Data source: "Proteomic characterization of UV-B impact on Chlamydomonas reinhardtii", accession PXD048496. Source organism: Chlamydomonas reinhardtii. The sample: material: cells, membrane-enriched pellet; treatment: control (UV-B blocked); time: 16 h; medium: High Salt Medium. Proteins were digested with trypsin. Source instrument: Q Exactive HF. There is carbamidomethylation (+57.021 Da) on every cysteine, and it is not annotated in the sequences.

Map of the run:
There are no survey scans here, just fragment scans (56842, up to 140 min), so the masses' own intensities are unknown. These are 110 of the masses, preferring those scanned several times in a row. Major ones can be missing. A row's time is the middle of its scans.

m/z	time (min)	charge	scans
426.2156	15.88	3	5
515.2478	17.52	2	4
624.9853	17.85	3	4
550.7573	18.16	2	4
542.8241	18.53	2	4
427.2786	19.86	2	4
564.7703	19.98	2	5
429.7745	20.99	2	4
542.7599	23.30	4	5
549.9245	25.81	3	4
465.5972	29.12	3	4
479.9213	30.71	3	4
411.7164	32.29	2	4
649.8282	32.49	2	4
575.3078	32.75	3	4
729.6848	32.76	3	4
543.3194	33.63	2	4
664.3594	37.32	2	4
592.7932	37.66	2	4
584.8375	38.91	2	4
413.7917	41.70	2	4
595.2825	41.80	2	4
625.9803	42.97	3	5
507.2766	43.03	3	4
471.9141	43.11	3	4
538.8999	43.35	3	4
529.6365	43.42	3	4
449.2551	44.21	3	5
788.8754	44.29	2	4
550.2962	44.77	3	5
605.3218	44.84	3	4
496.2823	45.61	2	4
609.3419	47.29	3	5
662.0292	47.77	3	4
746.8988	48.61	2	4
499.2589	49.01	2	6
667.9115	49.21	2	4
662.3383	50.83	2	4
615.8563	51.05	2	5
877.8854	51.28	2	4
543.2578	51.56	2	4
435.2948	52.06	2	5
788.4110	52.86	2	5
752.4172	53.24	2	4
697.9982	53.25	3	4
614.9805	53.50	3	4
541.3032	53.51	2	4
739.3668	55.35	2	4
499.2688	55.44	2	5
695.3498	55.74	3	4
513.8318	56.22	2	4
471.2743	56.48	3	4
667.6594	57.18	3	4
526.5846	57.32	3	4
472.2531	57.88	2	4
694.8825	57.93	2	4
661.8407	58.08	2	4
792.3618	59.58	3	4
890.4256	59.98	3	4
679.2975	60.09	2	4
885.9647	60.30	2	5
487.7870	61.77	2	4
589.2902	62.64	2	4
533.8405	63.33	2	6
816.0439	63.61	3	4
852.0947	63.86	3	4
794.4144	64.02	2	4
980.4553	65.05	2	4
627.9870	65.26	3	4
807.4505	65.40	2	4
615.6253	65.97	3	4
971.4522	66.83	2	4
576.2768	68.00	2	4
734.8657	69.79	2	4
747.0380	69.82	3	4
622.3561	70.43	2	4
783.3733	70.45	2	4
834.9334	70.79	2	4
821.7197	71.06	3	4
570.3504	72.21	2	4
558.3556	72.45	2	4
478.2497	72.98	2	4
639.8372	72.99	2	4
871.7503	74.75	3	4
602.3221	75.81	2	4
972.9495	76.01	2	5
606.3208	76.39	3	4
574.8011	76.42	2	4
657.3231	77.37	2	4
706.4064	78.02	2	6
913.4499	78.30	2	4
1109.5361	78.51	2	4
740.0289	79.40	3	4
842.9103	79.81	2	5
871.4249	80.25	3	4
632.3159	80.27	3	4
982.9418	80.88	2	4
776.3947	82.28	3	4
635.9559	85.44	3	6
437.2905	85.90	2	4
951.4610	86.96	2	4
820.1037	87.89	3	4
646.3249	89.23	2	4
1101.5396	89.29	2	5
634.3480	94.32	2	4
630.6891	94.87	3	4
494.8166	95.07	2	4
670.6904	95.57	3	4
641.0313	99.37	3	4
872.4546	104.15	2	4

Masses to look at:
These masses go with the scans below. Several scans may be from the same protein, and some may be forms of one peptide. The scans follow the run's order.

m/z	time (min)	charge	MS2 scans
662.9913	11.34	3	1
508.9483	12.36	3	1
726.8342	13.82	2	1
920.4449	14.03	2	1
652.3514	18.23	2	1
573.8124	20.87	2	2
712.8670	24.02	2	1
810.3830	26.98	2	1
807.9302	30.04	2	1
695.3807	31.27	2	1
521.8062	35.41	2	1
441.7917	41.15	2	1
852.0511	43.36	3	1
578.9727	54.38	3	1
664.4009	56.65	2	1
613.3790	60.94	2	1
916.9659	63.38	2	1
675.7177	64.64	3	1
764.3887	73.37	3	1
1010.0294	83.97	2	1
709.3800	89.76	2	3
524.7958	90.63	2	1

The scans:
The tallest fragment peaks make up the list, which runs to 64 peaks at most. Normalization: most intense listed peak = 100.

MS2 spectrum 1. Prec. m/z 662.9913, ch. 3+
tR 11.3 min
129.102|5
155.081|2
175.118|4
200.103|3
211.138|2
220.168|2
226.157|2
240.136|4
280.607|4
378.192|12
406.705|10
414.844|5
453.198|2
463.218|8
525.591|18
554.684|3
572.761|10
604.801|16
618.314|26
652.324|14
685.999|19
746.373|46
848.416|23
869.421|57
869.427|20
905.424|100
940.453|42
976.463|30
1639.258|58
Top candidate: RAAAAAADGGGAAAGTESDVAAR
Reliability: 90%
Next best: nothing close
Ion assignments:
129.102|5 [none]
155.081|2 [none]
175.118|4 [y1]
200.103|3 [int. GAA]
211.138|2 [none]
220.168|2 [none]
226.157|2 [none]
240.136|4 [none]
280.607|4 [none]
378.192|12 [b9 2+]
406.705|10 [b10 2+]
414.844|5 [none]
453.198|2 [none]
463.218|8 [none]
525.591|18 [none]
554.684|3 [none]
572.761|10 [none]
604.801|16 [none]
618.314|26 [y6]
652.324|14 [none]
685.999|19 [none]
746.373|46 [none]
848.416|23 [y8]
869.421|57 [b11]
869.427|20 [none]
905.424|100 [y9]
940.453|42 [b12]
976.463|30 [y10]
1639.258|58 [none]

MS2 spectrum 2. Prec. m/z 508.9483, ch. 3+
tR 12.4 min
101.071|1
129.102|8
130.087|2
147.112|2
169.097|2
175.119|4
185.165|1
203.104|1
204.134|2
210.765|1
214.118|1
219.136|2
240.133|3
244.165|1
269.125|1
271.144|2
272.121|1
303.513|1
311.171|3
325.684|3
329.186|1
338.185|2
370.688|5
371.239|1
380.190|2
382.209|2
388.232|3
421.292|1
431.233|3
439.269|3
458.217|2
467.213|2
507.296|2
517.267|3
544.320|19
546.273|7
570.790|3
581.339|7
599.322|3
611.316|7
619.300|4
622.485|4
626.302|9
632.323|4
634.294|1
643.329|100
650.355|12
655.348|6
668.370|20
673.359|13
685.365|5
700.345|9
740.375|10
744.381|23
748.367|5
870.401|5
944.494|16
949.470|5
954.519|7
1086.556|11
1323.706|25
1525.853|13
Top candidate: KAAPAAASLTPAHYR
Reliability: 99%
Next best: nothing close
Ion assignments:
101.071|1 [none]
129.102|8 [none]
130.087|2 [none]
147.112|2 [none]
169.097|2 [int. AP]
175.119|4 [y1]
185.165|1 [none]
203.104|1 [none]
204.134|2 [none]
210.765|1 [none]
214.118|1 [int. AAA]
219.136|2 [none]
240.133|3 [int. AAP]
244.165|1 [none]
269.125|1 [none]
271.144|2 [none]
272.121|1 [none]
303.513|1 [none]
311.171|3 [int. AAPA]
325.684|3 [b8-H2O 2+]
329.186|1 [none]
338.185|2 [y2]
370.688|5 [none]
371.239|1 [none]
380.190|2 [none]
382.209|2 [none]
388.232|3 [none]
421.292|1 [none]
431.233|3 [none]
439.269|3 [b5]
458.217|2 [y3-NH3]
467.213|2 [none]
507.296|2 [none]
517.267|3 [none]
544.320|19 [none]
546.273|7 [y4]
570.790|3 [y11-NH3 2+]
581.339|7 [b7]
599.322|3 [none]
611.316|7 [none]
619.300|4 [none]
622.485|4 [none]
626.302|9 [y5-NH3]
632.323|4 [none]
634.294|1 [none]
643.329|100 [y5]
650.355|12 [b8-H2O]
655.348|6 [none]
668.370|20 [b8]
673.359|13 [none]
685.365|5 [none]
700.345|9 [none]
740.375|10 [none]
744.381|23 [y6]
748.367|5 [none]
870.401|5 [none]
944.494|16 [y8]
949.470|5 [none]
954.519|7 [none]
1086.556|11 [y10]
1323.706|25 [none]
1525.853|13 [none]

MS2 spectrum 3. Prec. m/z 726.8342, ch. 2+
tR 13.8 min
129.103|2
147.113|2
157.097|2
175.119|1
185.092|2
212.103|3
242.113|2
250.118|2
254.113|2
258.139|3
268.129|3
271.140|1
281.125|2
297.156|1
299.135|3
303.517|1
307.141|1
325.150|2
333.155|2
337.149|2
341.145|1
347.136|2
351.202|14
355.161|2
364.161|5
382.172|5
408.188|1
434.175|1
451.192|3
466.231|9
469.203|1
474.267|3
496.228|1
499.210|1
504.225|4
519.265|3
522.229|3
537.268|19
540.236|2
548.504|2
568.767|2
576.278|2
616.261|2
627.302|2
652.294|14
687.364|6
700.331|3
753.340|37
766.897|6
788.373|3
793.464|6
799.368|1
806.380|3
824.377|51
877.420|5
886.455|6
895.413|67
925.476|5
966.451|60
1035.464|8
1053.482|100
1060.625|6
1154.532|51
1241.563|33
Top candidate: GGPSTSAAATDADGFK
Reliability: 99%
Next best: nothing close
Ion assignments:
129.103|2 [y1-H2O]
147.113|2 [y1]
157.097|2 [int. PS-CO]
175.119|1 [none]
185.092|2 [int. PS]
212.103|3 [b3]
242.113|2 [int. GPS]
250.118|2 [none]
254.113|2 [none]
258.139|3 [none]
268.129|3 [none]
271.140|1 [a4]
281.125|2 [b4-H2O]
297.156|1 [none]
299.135|3 [b4]
303.517|1 [none]
307.141|1 [none]
325.150|2 [none]
333.155|2 [none]
337.149|2 [none]
341.145|1 [none]
347.136|2 [none]
351.202|14 [y3]
355.161|2 [none]
364.161|5 [none]
382.172|5 [b5-H2O]
408.188|1 [none]
434.175|1 [none]
451.192|3 [none]
466.231|9 [y4]
469.203|1 [b6-H2O]
474.267|3 [none]
496.228|1 [none]
499.210|1 [none]
504.225|4 [none]
519.265|3 [none]
522.229|3 [none]
537.268|19 [y5]
540.236|2 [b7-H2O]
548.504|2 [none]
568.767|2 [y12-H2O 2+]
576.278|2 [none]
616.261|2 [none]
627.302|2 [none]
652.294|14 [y6]
687.364|6 [none]
700.331|3 [b9]
753.340|37 [y7]
766.897|6 [none]
788.373|3 [none]
793.464|6 [none]
799.368|1 [none]
806.380|3 [none]
824.377|51 [y8]
877.420|5 [none]
886.455|6 [none]
895.413|67 [y9]
925.476|5 [none]
966.451|60 [y10]
1035.464|8 [y11-H2O]
1053.482|100 [y11]
1060.625|6 [none]
1154.532|51 [y12]
1241.563|33 [y13]

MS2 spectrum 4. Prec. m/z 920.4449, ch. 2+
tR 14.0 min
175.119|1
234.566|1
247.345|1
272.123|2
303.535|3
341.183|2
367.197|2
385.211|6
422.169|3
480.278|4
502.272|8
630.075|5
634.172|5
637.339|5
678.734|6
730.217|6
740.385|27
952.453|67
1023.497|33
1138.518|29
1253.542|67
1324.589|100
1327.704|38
Top candidate: LSTTLADDAPDTHGAAQR
Reliability: 90%
Next best: nothing close
Ion assignments:
175.119|1 [y1]
234.566|1 [none]
247.345|1 [none]
272.123|2 [none]
303.535|3 [none]
341.183|2 [none]
367.197|2 [none]
385.211|6 [b4-H2O]
422.169|3 [none]
480.278|4 [none]
502.272|8 [y5]
630.075|5 [none]
634.172|5 [none]
637.339|5 [none]
678.734|6 [none]
730.217|6 [none]
740.385|27 [y7]
952.453|67 [y9]
1023.497|33 [y10]
1138.518|29 [y11]
1253.542|67 [y12]
1324.589|100 [y13]
1327.704|38 [none]

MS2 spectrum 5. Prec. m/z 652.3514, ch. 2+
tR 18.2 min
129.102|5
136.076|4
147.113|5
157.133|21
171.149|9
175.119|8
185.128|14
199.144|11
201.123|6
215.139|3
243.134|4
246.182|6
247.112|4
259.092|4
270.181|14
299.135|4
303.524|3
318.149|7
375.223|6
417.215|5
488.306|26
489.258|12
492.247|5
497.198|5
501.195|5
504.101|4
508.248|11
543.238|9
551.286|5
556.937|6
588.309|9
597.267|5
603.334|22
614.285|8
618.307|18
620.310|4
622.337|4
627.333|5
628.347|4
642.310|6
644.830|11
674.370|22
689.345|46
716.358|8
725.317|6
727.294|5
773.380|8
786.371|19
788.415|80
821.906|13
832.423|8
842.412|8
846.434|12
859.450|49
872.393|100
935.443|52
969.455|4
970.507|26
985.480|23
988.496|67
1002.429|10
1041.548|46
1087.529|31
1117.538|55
Top candidate: VVAVM(ox)VAEGDAVK
Reliability: 99%
Next best: nothing close
Ion assignments:
129.102|5 [y1-H2O]
136.076|4 [none]
147.113|5 [y1]
157.133|21 [none]
171.149|9 [a2]
175.119|8 [none]
185.128|14 [none]
199.144|11 [b2]
201.123|6 [none]
215.139|3 [none]
243.134|4 [none]
246.182|6 [y2]
247.112|4 [none]
259.092|4 [none]
270.181|14 [b3]
299.135|4 [none]
303.524|3 [none]
318.149|7 [int. AVM(ox)]
375.223|6 [none]
417.215|5 [int. VAVM(ox)]
488.306|26 [none]
489.258|12 [y5]
492.247|5 [none]
497.198|5 [none]
501.195|5 [none]
504.101|4 [none]
508.248|11 [none]
543.238|9 [none]
551.286|5 [none]
556.937|6 [none]
588.309|9 [none]
597.267|5 [none]
603.334|22 [none]
614.285|8 [none]
618.307|18 [y6]
620.310|4 [none]
622.337|4 [none]
627.333|5 [none]
628.347|4 [none]
642.310|6 [none]
644.830|11 [none]
674.370|22 [none]
689.345|46 [y7]
716.358|8 [none]
725.317|6 [none]
727.294|5 [none]
773.380|8 [none]
786.371|19 [none]
788.415|80 [y8]
821.906|13 [none]
832.423|8 [none]
842.412|8 [none]
846.434|12 [none]
859.450|49 [none]
872.393|100 [none]
935.443|52 [y9]
969.455|4 [none]
970.507|26 [none]
985.480|23 [none]
988.496|67 [none]
1002.429|10 [none]
1041.548|46 [none]
1087.529|31 [y11-H2O]
1117.538|55 [none]

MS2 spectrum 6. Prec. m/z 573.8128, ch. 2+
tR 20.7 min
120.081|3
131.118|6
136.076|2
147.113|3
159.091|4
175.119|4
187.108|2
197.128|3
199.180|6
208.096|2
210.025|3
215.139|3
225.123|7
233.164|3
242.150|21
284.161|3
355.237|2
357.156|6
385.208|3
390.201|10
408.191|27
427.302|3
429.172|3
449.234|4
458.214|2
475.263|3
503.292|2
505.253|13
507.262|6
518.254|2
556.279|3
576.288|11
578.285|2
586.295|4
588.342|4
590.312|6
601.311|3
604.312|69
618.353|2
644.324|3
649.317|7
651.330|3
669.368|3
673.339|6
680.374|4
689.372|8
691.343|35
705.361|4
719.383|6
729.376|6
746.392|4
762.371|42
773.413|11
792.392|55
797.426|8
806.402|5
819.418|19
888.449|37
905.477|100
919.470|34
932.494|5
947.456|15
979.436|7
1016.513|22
Top candidate: LQLTSPVCTK
Reliability: 99%
Next best: nothing close
Ion assignments:
120.081|3 [none]
131.118|6 [none]
136.076|2 [none]
147.113|3 [y1]
159.091|4 [none]
175.119|4 [none]
187.108|2 [none]
197.128|3 [int. PV]
199.180|6 [none]
208.096|2 [none]
210.025|3 [none]
215.139|3 [int. LT]
225.123|7 [b2-NH3]
233.164|3 [none]
242.150|21 [b2]
284.161|3 [int. SPV]
355.237|2 [b3]
357.156|6 [int. PVC]
385.208|3 [int. TSPV]
390.201|10 [none]
408.191|27 [y3]
427.302|3 [none]
429.172|3 [none]
449.234|4 [none]
458.214|2 [none]
475.263|3 [none]
503.292|2 [none]
505.253|13 [none]
507.262|6 [y4]
518.254|2 [none]
556.279|3 [none]
576.288|11 [none]
578.285|2 [none]
586.295|4 [none]
588.342|4 [none]
590.312|6 [none]
601.311|3 [none]
604.312|69 [y5]
618.353|2 [none]
644.324|3 [none]
649.317|7 [none]
651.330|3 [none]
669.368|3 [none]
673.339|6 [y6-H2O]
680.374|4 [none]
689.372|8 [none]
691.343|35 [y6]
705.361|4 [none]
719.383|6 [none]
729.376|6 [none]
746.392|4 [none]
762.371|42 [none]
773.413|11 [none]
792.392|55 [y7]
797.426|8 [none]
806.402|5 [none]
819.418|19 [none]
888.449|37 [y8-NH3]
905.477|100 [y8]
919.470|34 [none]
932.494|5 [none]
947.456|15 [none]
979.436|7 [none]
1016.513|22 [y9-NH3]

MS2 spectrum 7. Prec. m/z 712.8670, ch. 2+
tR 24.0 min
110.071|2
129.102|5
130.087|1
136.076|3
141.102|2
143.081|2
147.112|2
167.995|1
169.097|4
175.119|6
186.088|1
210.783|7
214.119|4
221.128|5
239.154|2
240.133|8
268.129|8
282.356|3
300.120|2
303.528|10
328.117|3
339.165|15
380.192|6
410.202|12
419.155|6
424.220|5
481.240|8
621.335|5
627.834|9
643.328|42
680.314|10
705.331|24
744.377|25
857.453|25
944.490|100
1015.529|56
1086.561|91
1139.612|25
Against scan 2, this peptide measures about 100.10 Da lighter. The peaks in common include scan 2's y1, y5, y6, y8 and y10. Moved by the same mass: that scan's b5 to 339.165 (b4 here), b7 to 481.240 (b6 here).
Top candidate: (fo)-AAPAAASLTPAHYR
Reliability: 85%
Next best: nothing close
Ion assignments:
110.071|2 [H immonium]
129.102|5 [none]
130.087|1 [none]
136.076|3 [Y immonium]
141.102|2 [int. AP-CO]
143.081|2 [a2]
147.112|2 [none]
167.995|1 [none]
169.097|4 [int. AP]
175.119|6 [y1]
186.088|1 [none]
210.783|7 [none]
214.119|4 [int. AAA]
221.128|5 [none]
239.154|2 [none]
240.133|8 [a3]
268.129|8 [b3]
282.356|3 [none]
300.120|2 [none]
303.528|10 [none]
328.117|3 [none]
339.165|15 [b4]
380.192|6 [none]
410.202|12 [b5]
419.155|6 [none]
424.220|5 [none]
481.240|8 [b6]
621.335|5 [none]
627.834|9 [y12 2+]
643.328|42 [y5]
680.314|10 [none]
705.331|24 [none]
744.377|25 [y6]
857.453|25 [y7]
944.490|100 [y8]
1015.529|56 [y9]
1086.561|91 [y10]
1139.612|25 [none]

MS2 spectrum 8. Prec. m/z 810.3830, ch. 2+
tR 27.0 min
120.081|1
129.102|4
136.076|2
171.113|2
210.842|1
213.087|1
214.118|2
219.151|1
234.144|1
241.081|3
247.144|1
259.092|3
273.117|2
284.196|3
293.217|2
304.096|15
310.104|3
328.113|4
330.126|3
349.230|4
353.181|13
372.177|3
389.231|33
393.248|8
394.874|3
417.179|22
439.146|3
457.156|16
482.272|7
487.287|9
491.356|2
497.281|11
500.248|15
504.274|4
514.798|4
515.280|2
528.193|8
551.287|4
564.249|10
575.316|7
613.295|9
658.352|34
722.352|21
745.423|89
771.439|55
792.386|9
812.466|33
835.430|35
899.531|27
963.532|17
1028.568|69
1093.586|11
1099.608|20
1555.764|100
Top candidate: (pyro)-QSEEAEKLM(ox)ADTLR
Reliability: 99%
Next best: nothing close
Ion assignments:
120.081|1 [none]
129.102|4 [none]
136.076|2 [none]
171.113|2 [none]
210.842|1 [none]
213.087|1 [none]
214.118|2 [none]
219.151|1 [none]
234.144|1 [none]
241.081|3 [none]
247.144|1 [none]
259.092|3 [none]
273.117|2 [none]
284.196|3 [none]
293.217|2 [none]
304.096|15 [none]
310.104|3 [b3-H2O]
328.113|4 [b3]
330.126|3 [none]
349.230|4 [none]
353.181|13 [none]
372.177|3 [none]
389.231|33 [none]
393.248|8 [none]
394.874|3 [none]
417.179|22 [none]
439.146|3 [b4-H2O]
457.156|16 [b4]
482.272|7 [y8 2+]
487.287|9 [none]
491.356|2 [none]
497.281|11 [none]
500.248|15 [none]
504.274|4 [y4]
514.798|4 [none]
515.280|2 [none]
528.193|8 [b5]
551.287|4 [none]
564.249|10 [none]
575.316|7 [y5]
613.295|9 [none]
658.352|34 [y6-CH4SO]
722.352|21 [y6]
745.423|89 [none]
771.439|55 [y7-CH4SO]
792.386|9 [none]
812.466|33 [none]
835.430|35 [y7]
899.531|27 [y8-CH4SO]
963.532|17 [y8]
1028.568|69 [y9-CH4SO]
1093.586|11 [none]
1099.608|20 [y10-CH4SO]
1555.764|100 [none]

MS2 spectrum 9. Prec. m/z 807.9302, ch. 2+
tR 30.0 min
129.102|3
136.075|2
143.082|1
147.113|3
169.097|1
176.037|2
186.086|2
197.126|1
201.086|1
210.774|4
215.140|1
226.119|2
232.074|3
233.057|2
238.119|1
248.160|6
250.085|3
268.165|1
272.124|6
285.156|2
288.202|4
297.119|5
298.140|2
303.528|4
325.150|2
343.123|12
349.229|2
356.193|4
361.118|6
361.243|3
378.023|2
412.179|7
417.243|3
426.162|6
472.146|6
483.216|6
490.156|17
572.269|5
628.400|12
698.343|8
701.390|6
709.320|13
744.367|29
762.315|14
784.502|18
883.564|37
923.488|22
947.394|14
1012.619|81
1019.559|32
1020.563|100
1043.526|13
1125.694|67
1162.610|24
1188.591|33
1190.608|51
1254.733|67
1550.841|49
Top candidate: (fo)-M(ox)GQEIEVRPGIITK
Reliability: 90%
Next best: nothing close
Ion assignments:
129.102|3 [y1-H2O]
136.075|2 [none]
143.082|1 [none]
147.113|3 [y1]
169.097|1 [none]
176.037|2 [b1]
186.086|2 [none]
197.126|1 [none]
201.086|1 [none]
210.774|4 [none]
215.140|1 [none]
226.119|2 [none]
232.074|3 [none]
233.057|2 [b2]
238.119|1 [none]
248.160|6 [y2]
250.085|3 [none]
268.165|1 [int. PGI]
272.124|6 [none]
285.156|2 [none]
288.202|4 [none]
297.119|5 [b3-CH4SO]
298.140|2 [none]
303.528|4 [none]
325.150|2 [none]
343.123|12 [none]
349.229|2 [none]
356.193|4 [none]
361.118|6 [b3]
361.243|3 [y3]
378.023|2 [none]
412.179|7 [none]
417.243|3 [none]
426.162|6 [b4-CH4SO]
472.146|6 [b4-H2O]
483.216|6 [none]
490.156|17 [b4]
572.269|5 [none]
628.400|12 [y6]
698.343|8 [none]
701.390|6 [none]
709.320|13 [none]
744.367|29 [none]
762.315|14 [none]
784.502|18 [y7]
883.564|37 [y8]
923.488|22 [none]
947.394|14 [none]
1012.619|81 [y9]
1019.559|32 [none]
1020.563|100 [none]
1043.526|13 [none]
1125.694|67 [y10]
1162.610|24 [none]
1188.591|33 [none]
1190.608|51 [b11-CH4SO]
1254.733|67 [y11]
1550.841|49 [none]

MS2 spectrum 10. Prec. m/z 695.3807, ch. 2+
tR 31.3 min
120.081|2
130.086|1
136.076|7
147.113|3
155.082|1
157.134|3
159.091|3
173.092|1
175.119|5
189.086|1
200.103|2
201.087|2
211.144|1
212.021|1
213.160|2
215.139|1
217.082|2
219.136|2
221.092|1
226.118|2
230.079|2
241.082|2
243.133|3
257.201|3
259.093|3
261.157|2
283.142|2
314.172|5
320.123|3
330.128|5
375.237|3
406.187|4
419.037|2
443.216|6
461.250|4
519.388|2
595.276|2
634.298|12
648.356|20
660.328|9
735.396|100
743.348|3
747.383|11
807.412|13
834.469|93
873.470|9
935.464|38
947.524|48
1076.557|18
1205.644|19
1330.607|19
Top candidate: LAEELVSTATTVR
Reliability: 99%
Next best: nothing close
Ion assignments:
120.081|2 [none]
130.086|1 [none]
136.076|7 [none]
147.113|3 [none]
155.082|1 [int. TA-H2O]
157.134|3 [a2]
159.091|3 [none]
173.092|1 [int. TA]
175.119|5 [y1]
189.086|1 [int. ST]
200.103|2 [none]
201.087|2 [int. AE]
211.144|1 [none]
212.021|1 [none]
213.160|2 [int. LV]
215.139|1 [int. EL-CO]
217.082|2 [none]
219.136|2 [none]
221.092|1 [none]
226.118|2 [none]
230.079|2 [none]
241.082|2 [int. EE-H2O]
243.133|3 [int. EL]
257.201|3 [none]
259.093|3 [int. EE]
261.157|2 [none]
283.142|2 [none]
314.172|5 [b3]
320.123|3 [none]
330.128|5 [int. AEE]
375.237|3 [y3]
406.187|4 [none]
419.037|2 [none]
443.216|6 [b4]
461.250|4 [none]
519.388|2 [none]
595.276|2 [none]
634.298|12 [none]
648.356|20 [y6]
660.328|9 [none]
735.396|100 [y7]
743.348|3 [none]
747.383|11 [none]
807.412|13 [none]
834.469|93 [y8]
873.470|9 [none]
935.464|38 [none]
947.524|48 [none]
1076.557|18 [none]
1205.644|19 [y11]
1330.607|19 [none]

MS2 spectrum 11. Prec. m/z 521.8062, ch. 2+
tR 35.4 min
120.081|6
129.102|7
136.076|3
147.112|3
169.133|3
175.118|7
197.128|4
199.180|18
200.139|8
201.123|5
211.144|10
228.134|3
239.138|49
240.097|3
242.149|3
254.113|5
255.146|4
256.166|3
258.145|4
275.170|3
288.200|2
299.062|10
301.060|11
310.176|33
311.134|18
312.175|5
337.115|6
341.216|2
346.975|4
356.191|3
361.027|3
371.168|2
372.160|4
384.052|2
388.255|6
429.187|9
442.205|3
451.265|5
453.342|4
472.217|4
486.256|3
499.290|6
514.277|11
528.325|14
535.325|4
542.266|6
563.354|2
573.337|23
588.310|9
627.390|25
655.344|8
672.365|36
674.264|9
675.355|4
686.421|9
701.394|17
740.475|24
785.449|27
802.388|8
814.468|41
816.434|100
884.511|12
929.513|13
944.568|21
Top candidate: LIGWGQIQK
Reliability: 99%
Next best: nothing close
Ion assignments:
120.081|6 [none]
129.102|7 [y1-H2O]
136.076|3 [none]
147.112|3 [y1]
169.133|3 [none]
175.118|7 [none]
197.128|4 [none]
199.180|18 [a2]
200.139|8 [none]
201.123|5 [none]
211.144|10 [none]
228.134|3 [none]
239.138|49 [none]
240.097|3 [none]
242.149|3 [none]
254.113|5 [none]
255.146|4 [none]
256.166|3 [none]
258.145|4 [y2-NH3]
275.170|3 [y2]
288.200|2 [none]
299.062|10 [none]
301.060|11 [none]
310.176|33 [none]
311.134|18 [none]
312.175|5 [none]
337.115|6 [none]
341.216|2 [none]
346.975|4 [none]
356.191|3 [none]
361.027|3 [none]
371.168|2 [none]
372.160|4 [none]
384.052|2 [none]
388.255|6 [y3]
429.187|9 [int. GWGQ]
442.205|3 [none]
451.265|5 [none]
453.342|4 [none]
472.217|4 [none]
486.256|3 [none]
499.290|6 [y4-NH3]
514.277|11 [none]
528.325|14 [none]
535.325|4 [none]
542.266|6 [none]
563.354|2 [none]
573.337|23 [y5]
588.310|9 [none]
627.390|25 [none]
655.344|8 [none]
672.365|36 [none]
674.264|9 [none]
675.355|4 [none]
686.421|9 [none]
701.394|17 [none]
740.475|24 [none]
785.449|27 [none]
802.388|8 [none]
814.468|41 [none]
816.434|100 [y7]
884.511|12 [none]
929.513|13 [y8]
944.568|21 [none]

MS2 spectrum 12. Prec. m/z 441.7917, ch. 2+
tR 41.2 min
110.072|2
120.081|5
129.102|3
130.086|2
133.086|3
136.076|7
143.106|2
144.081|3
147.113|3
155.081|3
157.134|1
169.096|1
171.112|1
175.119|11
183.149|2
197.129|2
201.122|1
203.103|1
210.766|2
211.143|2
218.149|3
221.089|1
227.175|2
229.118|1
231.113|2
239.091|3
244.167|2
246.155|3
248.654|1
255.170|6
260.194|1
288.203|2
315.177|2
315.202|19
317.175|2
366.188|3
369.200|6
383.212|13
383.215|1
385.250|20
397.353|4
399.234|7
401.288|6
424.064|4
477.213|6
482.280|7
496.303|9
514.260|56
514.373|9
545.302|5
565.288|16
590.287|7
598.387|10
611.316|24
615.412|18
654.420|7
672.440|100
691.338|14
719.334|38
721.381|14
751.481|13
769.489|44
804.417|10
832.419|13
Top candidate: LPGTLLLR
Reliability: 99%
Next best: nothing close
Ion assignments:
110.072|2 [none]
120.081|5 [none]
129.102|3 [none]
130.086|2 [none]
133.086|3 [none]
136.076|7 [none]
143.106|2 [none]
144.081|3 [none]
147.113|3 [none]
155.081|3 [int. PG]
157.134|1 [none]
169.096|1 [none]
171.112|1 [none]
175.119|11 [y1]
183.149|2 [a2]
197.129|2 [none]
201.122|1 [none]
203.103|1 [none]
210.766|2 [none]
211.143|2 [b2]
218.149|3 [none]
221.089|1 [none]
227.175|2 [int. LL]
229.118|1 [none]
231.113|2 [none]
239.091|3 [none]
244.167|2 [none]
246.155|3 [none]
248.654|1 [none]
255.170|6 [none]
260.194|1 [none]
288.203|2 [y2]
315.177|2 [none]
315.202|19 [none]
317.175|2 [none]
366.188|3 [none]
369.200|6 [none]
383.212|13 [none]
383.215|1 [none]
385.250|20 [y7 2+]
397.353|4 [none]
399.234|7 [none]
401.288|6 [y3]
424.064|4 [none]
477.213|6 [none]
482.280|7 [none]
496.303|9 [none]
514.260|56 [none]
514.373|9 [y4]
545.302|5 [none]
565.288|16 [none]
590.287|7 [none]
598.387|10 [y5-NH3]
611.316|24 [none]
615.412|18 [y5]
654.420|7 [y6-H2O]
672.440|100 [y6]
691.338|14 [none]
719.334|38 [none]
721.381|14 [none]
751.481|13 [y7-H2O]
769.489|44 [y7]
804.417|10 [none]
832.419|13 [none]
Probable second peptide in the scan: RIEDPIGLLPAK [z=3] - y1 147.113, y2 218.149, y3 315.202, b3 399.234, b4 514.260, b5 611.316

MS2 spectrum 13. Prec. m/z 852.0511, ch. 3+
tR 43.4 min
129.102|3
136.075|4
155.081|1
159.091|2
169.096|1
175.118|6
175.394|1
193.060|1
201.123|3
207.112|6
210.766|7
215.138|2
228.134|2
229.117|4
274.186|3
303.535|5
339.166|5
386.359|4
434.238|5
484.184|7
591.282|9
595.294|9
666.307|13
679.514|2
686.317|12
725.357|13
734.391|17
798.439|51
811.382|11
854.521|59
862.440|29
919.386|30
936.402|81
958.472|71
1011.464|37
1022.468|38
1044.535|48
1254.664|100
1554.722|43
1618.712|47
Top candidate: AYGSAKEDNPPCELCGAAM(ox)ELVR
Reliability: 90%
Next best: nothing close
Ion assignments:
129.102|3 [none]
136.075|4 [Y immonium]
155.081|1 [none]
159.091|2 [none]
169.096|1 [none]
175.118|6 [y1]
175.394|1 [none]
193.060|1 [none]
201.123|3 [none]
207.112|6 [a2]
210.766|7 [none]
215.138|2 [none]
228.134|2 [none]
229.117|4 [none]
274.186|3 [y2]
303.535|5 [none]
339.166|5 [none]
386.359|4 [none]
434.238|5 [none]
484.184|7 [int. PPCE]
591.282|9 [none]
595.294|9 [none]
666.307|13 [none]
679.514|2 [none]
686.317|12 [none]
725.357|13 [none]
734.391|17 [y6]
798.439|51 [y8-CH4SO]
811.382|11 [none]
854.521|59 [none]
862.440|29 [y8]
919.386|30 [b9-NH3]
936.402|81 [b9]
958.472|71 [y9-CH4SO]
1011.464|37 [none]
1022.468|38 [y9]
1044.535|48 [none]
1254.664|100 [none]
1554.722|43 [none]
1618.712|47 [y14]

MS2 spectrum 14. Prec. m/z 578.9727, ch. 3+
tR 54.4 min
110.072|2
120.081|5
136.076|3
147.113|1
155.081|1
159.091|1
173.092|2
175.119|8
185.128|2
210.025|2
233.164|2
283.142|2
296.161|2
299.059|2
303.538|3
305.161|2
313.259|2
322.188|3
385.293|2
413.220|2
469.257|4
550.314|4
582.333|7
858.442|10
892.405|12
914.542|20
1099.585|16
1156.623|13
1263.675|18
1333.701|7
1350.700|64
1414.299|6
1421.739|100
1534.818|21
Top candidate: EALASFSDDRLLLER
Reliability: 90%
Next best: nothing close
Ion assignments:
110.072|2 [none]
120.081|5 [F immonium]
136.076|3 [none]
147.113|1 [none]
155.081|1 [none]
159.091|1 [none]
173.092|2 [a2]
175.119|8 [y1]
185.128|2 [int. AL]
210.025|2 [none]
233.164|2 [none]
283.142|2 [none]
296.161|2 [b3-H2O]
299.059|2 [none]
303.538|3 [none]
305.161|2 [none]
313.259|2 [none]
322.188|3 [none]
385.293|2 [none]
413.220|2 [none]
469.257|4 [none]
550.314|4 [none]
582.333|7 [none]
858.442|10 [none]
892.405|12 [none]
914.542|20 [y7]
1099.585|16 [none]
1156.623|13 [none]
1263.675|18 [y10]
1333.701|7 [none]
1350.700|64 [y11]
1414.299|6 [none]
1421.739|100 [y12]
1534.818|21 [y13]

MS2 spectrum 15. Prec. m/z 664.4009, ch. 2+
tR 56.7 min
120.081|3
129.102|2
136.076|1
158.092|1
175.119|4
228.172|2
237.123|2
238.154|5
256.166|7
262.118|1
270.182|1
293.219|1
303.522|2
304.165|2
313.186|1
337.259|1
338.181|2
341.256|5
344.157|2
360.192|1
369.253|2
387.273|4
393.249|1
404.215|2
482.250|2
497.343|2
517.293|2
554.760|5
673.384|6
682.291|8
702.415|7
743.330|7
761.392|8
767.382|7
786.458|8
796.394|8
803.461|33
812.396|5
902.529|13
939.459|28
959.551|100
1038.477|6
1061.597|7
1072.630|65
Top candidate: no peptide assigned

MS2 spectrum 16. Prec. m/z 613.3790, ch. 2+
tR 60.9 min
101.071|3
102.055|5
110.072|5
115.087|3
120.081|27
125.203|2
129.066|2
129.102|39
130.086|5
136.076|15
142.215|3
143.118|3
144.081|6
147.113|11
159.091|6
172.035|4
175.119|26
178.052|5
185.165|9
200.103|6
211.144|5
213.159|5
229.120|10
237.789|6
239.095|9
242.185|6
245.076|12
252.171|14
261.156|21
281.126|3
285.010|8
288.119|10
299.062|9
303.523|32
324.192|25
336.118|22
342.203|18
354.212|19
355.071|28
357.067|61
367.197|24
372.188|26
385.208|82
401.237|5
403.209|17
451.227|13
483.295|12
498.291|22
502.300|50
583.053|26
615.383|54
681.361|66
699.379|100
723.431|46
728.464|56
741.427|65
Top candidate: (fo)-LKDIIILQNK
Reliability: 85%
Next best: nothing close
Ion assignments:
101.071|3 [Q immonium]
102.055|5 [none]
110.072|5 [none]
115.087|3 [none]
120.081|27 [none]
125.203|2 [none]
129.066|2 [none]
129.102|39 [y1-H2O]
130.086|5 [y1-NH3]
136.076|15 [none]
142.215|3 [none]
143.118|3 [none]
144.081|6 [none]
147.113|11 [y1]
159.091|6 [none]
172.035|4 [none]
175.119|26 [none]
178.052|5 [none]
185.165|9 [none]
200.103|6 [none]
211.144|5 [none]
213.159|5 [none]
229.120|10 [none]
237.789|6 [none]
239.095|9 [none]
242.185|6 [a2]
245.076|12 [none]
252.171|14 [b2-H2O]
261.156|21 [y2]
281.126|3 [none]
285.010|8 [none]
288.119|10 [none]
299.062|9 [none]
303.523|32 [none]
324.192|25 [none]
336.118|22 [none]
342.203|18 [int. DII]
354.212|19 [none]
355.071|28 [none]
357.067|61 [none]
367.197|24 [b3-H2O]
372.188|26 [y3-NH3]
385.208|82 [b3]
401.237|5 [none]
403.209|17 [none]
451.227|13 [none]
483.295|12 [none]
498.291|22 [b4]
502.300|50 [y4]
583.053|26 [none]
615.383|54 [y5]
681.361|66 [none]
699.379|100 [none]
723.431|46 [none]
728.464|56 [y6]
741.427|65 [none]

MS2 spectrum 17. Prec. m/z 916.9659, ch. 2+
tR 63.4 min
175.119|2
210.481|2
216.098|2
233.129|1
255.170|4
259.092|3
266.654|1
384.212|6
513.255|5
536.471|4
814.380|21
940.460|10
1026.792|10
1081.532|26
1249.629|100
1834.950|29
Top candidate: (fo)-IIEEAPAPGLPEEFHR
Reliability: 40%
Next best: nothing close
Ion assignments:
175.119|2 [y1]
210.481|2 [none]
216.098|2 [none]
233.129|1 [none]
255.170|4 [b2]
259.092|3 [int. EE]
266.654|1 [none]
384.212|6 [b3]
513.255|5 [b4]
536.471|4 [none]
814.380|21 [y6]
940.460|10 [none]
1026.792|10 [none]
1081.532|26 [y9]
1249.629|100 [y11]
1834.950|29 [none]

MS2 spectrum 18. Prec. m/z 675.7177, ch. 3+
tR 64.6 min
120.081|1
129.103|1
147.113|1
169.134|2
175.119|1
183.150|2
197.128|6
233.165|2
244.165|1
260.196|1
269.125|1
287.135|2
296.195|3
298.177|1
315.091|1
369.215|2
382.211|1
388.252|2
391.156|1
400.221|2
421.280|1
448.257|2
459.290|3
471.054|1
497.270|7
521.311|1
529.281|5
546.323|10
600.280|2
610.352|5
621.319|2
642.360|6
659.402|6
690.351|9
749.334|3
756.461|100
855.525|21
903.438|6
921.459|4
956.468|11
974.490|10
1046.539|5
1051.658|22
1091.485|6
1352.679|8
Top candidate: FIQGTIADGAPVVPISAQLK
Reliability: 90%
Next best: nothing close
Ion assignments:
120.081|1 [F immonium]
129.103|1 [y1-H2O]
147.113|1 [y1]
169.134|2 [int. PV-CO]
175.119|1 [none]
183.150|2 [none]
197.128|6 [int. PV]
233.165|2 [a2]
244.165|1 [none]
260.196|1 [y2]
269.125|1 [int. QGT-H2O]
287.135|2 [int. QGT]
296.195|3 [int. PVV]
298.177|1 [int. PIS]
315.091|1 [none]
369.215|2 [none]
382.211|1 [none]
388.252|2 [y3]
391.156|1 [none]
400.221|2 [int. IQGT]
421.280|1 [none]
448.257|2 [none]
459.290|3 [y4]
471.054|1 [none]
497.270|7 [int. PISAQ]
521.311|1 [none]
529.281|5 [b5-H2O]
546.323|10 [y5]
600.280|2 [none]
610.352|5 [int. PISAQL]
621.319|2 [none]
642.360|6 [b6-H2O]
659.402|6 [y6]
690.351|9 [none]
749.334|3 [none]
756.461|100 [y7]
855.525|21 [y8]
903.438|6 [none]
921.459|4 [none]
956.468|11 [b10-H2O]
974.490|10 [b10]
1046.539|5 [none]
1051.658|22 [y10]
1091.485|6 [none]
1352.679|8 [none]

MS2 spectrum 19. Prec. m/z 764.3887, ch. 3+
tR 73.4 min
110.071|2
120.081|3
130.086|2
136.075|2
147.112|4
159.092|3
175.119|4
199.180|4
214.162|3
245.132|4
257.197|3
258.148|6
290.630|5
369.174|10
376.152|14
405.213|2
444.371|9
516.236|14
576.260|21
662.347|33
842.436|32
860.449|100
Top candidate: M(ox)EVVTPVSLGDSSLPTPAEAFK
Reliability: 60%
Next best: nothing close
Ion assignments:
110.071|2 [none]
120.081|3 [F immonium]
130.086|2 [y1-NH3]
136.075|2 [none]
147.112|4 [y1]
159.092|3 [none]
175.119|4 [none]
199.180|4 [none]
214.162|3 [none]
245.132|4 [none]
257.197|3 [none]
258.148|6 [none]
290.630|5 [none]
369.174|10 [int. PAEA]
376.152|14 [b3]
405.213|2 [none]
444.371|9 [none]
516.236|14 [none]
576.260|21 [none]
662.347|33 [y6]
842.436|32 [y8-H2O]
860.449|100 [y8]

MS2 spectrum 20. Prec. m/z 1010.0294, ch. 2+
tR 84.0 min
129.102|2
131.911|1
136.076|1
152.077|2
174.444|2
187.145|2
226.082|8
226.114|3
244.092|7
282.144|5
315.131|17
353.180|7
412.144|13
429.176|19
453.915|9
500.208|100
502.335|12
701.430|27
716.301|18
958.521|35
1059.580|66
Top candidate: (ac)-SNANAFSLLTGAEAQLNKK
Reliability: 90%
Next best: nothing close
Ion assignments:
129.102|2 [y1-H2O]
131.911|1 [none]
136.076|1 [none]
152.077|2 [none]
174.444|2 [none]
187.145|2 [none]
226.082|8 [b2-H2O]
226.114|3 [none]
244.092|7 [b2]
282.144|5 [none]
315.131|17 [b3]
353.180|7 [none]
412.144|13 [b4-NH3]
429.176|19 [b4]
453.915|9 [none]
500.208|100 [b5]
502.335|12 [y4]
701.430|27 [y6]
716.301|18 [b7-H2O]
958.521|35 [y9]
1059.580|66 [y10]

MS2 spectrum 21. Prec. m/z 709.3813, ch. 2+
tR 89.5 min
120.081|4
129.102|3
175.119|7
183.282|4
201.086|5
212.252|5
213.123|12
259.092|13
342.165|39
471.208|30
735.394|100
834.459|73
Compared with scan 10, the neutral mass is about 28.00 Da heavier. Recurring here: that scan's y1, y7 and y8. Shifted by that mass: that scan's b3 to 342.165, b4 to 471.208.
Top candidate: (fo)-LAEELVSTATTVR
Reliability: 90%
Next best: nothing close
Ion assignments:
120.081|4 [none]
129.102|3 [none]
175.119|7 [y1]
183.282|4 [none]
201.086|5 [int. AE]
212.252|5 [none]
213.123|12 [b2]
259.092|13 [int. EE]
342.165|39 [b3]
471.208|30 [b4]
735.394|100 [y7]
834.459|73 [y8]

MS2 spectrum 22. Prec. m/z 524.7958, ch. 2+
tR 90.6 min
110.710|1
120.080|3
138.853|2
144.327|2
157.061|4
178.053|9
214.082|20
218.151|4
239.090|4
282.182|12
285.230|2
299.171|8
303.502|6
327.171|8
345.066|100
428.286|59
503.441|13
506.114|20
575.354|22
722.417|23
Top candidate: (fo)-AGGIFFPLAK
Reliability: 85%
Next best: nothing close
Ion assignments:
110.710|1 [none]
120.080|3 [F immonium]
138.853|2 [none]
144.327|2 [none]
157.061|4 [b2]
178.053|9 [none]
214.082|20 [b3]
218.151|4 [y2]
239.090|4 [none]
282.182|12 [int. PLA]
285.230|2 [none]
299.171|8 [a4]
303.502|6 [none]
327.171|8 [b4]
345.066|100 [none]
428.286|59 [y4]
503.441|13 [none]
506.114|20 [none]
575.354|22 [y5]
722.417|23 [y6]

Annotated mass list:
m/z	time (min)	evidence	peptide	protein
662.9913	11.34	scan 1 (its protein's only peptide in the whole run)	RAAAAAADGGGAAAGTESDVAAR	Uncharacterized protein (A0A2K3D9G6) (rests on one peptide)
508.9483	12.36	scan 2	KAAPAAASLTPAHYR	Uncharacterized protein (A0A2K3E4N7)
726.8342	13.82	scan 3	GGPSTSAAATDADGFK	Uncharacterized protein (A0A2K3E4N7)
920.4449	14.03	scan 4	LSTTLADDAPDTHGAAQR	Uncharacterized protein (A0A2K3E4N7)
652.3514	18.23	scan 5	VVAVM(ox)VAEGDAVK	Uncharacterized protein (A0A2K3DNT9)
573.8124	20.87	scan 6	LQLTSPVCTK	Elongation factor Tu, chloroplastic (A8I232)
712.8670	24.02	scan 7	(fo)-AAPAAASLTPAHYR	Uncharacterized protein (A0A2K3E4N7)
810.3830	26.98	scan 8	(pyro)-QSEEAEKLM(ox)ADTLR	Uncharacterized protein (A0A2K3E4N7)
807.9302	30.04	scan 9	(fo)-M(ox)GQEIEVRPGIITK	Elongation factor Tu, chloroplastic (A8I232)
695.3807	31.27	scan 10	LAEELVSTATTVR	Uncharacterized protein (A0A2K3E4N7)
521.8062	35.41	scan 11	LIGWGQIQK	Elongation factor Tu, chloroplastic (A8I232)
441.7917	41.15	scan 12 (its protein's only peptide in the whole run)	LPGTLLLR	Uncharacterized protein (A8HMW1) (rests on one peptide)
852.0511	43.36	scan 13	AYGSAKEDNPPCELCGAAM(ox)ELVR	Elongation factor Tu, chloroplastic (A8I232)
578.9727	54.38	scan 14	EALASFSDDRLLLER	Uncharacterized protein (A0A2K3DNT9)
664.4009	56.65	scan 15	unknown	-
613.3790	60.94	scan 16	(fo)-LKDIIILQNK	Elongation factor Tu, chloroplastic (A8I232)
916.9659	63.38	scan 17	(fo)-IIEEAPAPGLPEEFHR (only a guess)	Uncharacterized protein (A0A2K3DNT9), if the peptide is right
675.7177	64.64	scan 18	FIQGTIADGAPVVPISAQLK	Elongation factor Tu, chloroplastic (A8I232)
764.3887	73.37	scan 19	M(ox)EVVTPVSLGDSSLPTPAEAFK (uncertain)	Uncharacterized protein (A0A2K3E4N7), if the peptide is right
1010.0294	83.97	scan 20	(ac)-SNANAFSLLTGAEAQLNKK	Uncharacterized protein (A0A2K3E4N7)
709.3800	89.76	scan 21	(fo)-LAEELVSTATTVR	Uncharacterized protein (A0A2K3E4N7)
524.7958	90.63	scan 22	(fo)-AGGIFFPLAK	Uncharacterized protein (A8JDE3)

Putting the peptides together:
- Scans 2, 3, 4, 7, 8, 10, 20 and 21: 7 peptides of Uncharacterized protein (CHLRE_01g001100v5, A0A2K3E4N7). These scans cover residues 2-20, 170-187, 384-398, 490-516 and 654-669 of its 681 residues. Scan 19 may belong here too.
- Scans 5 and 14: 2 peptides of Uncharacterized protein (CHLRE_06g278098v5, A0A2K3DNT9). These scans cover residues 187-201 and 709-721 of its 790 residues. Scan 17 may belong here too.
- Scans 6, 9, 11, 13, 16 and 18: 6 peptides of Elongation factor Tu, chloroplastic (CHLRE_02g098450v5, A8I232). These scans cover residues 97-119, 173-182, 201-220, 281-294, 418-427 and 444-452 of its 462 residues.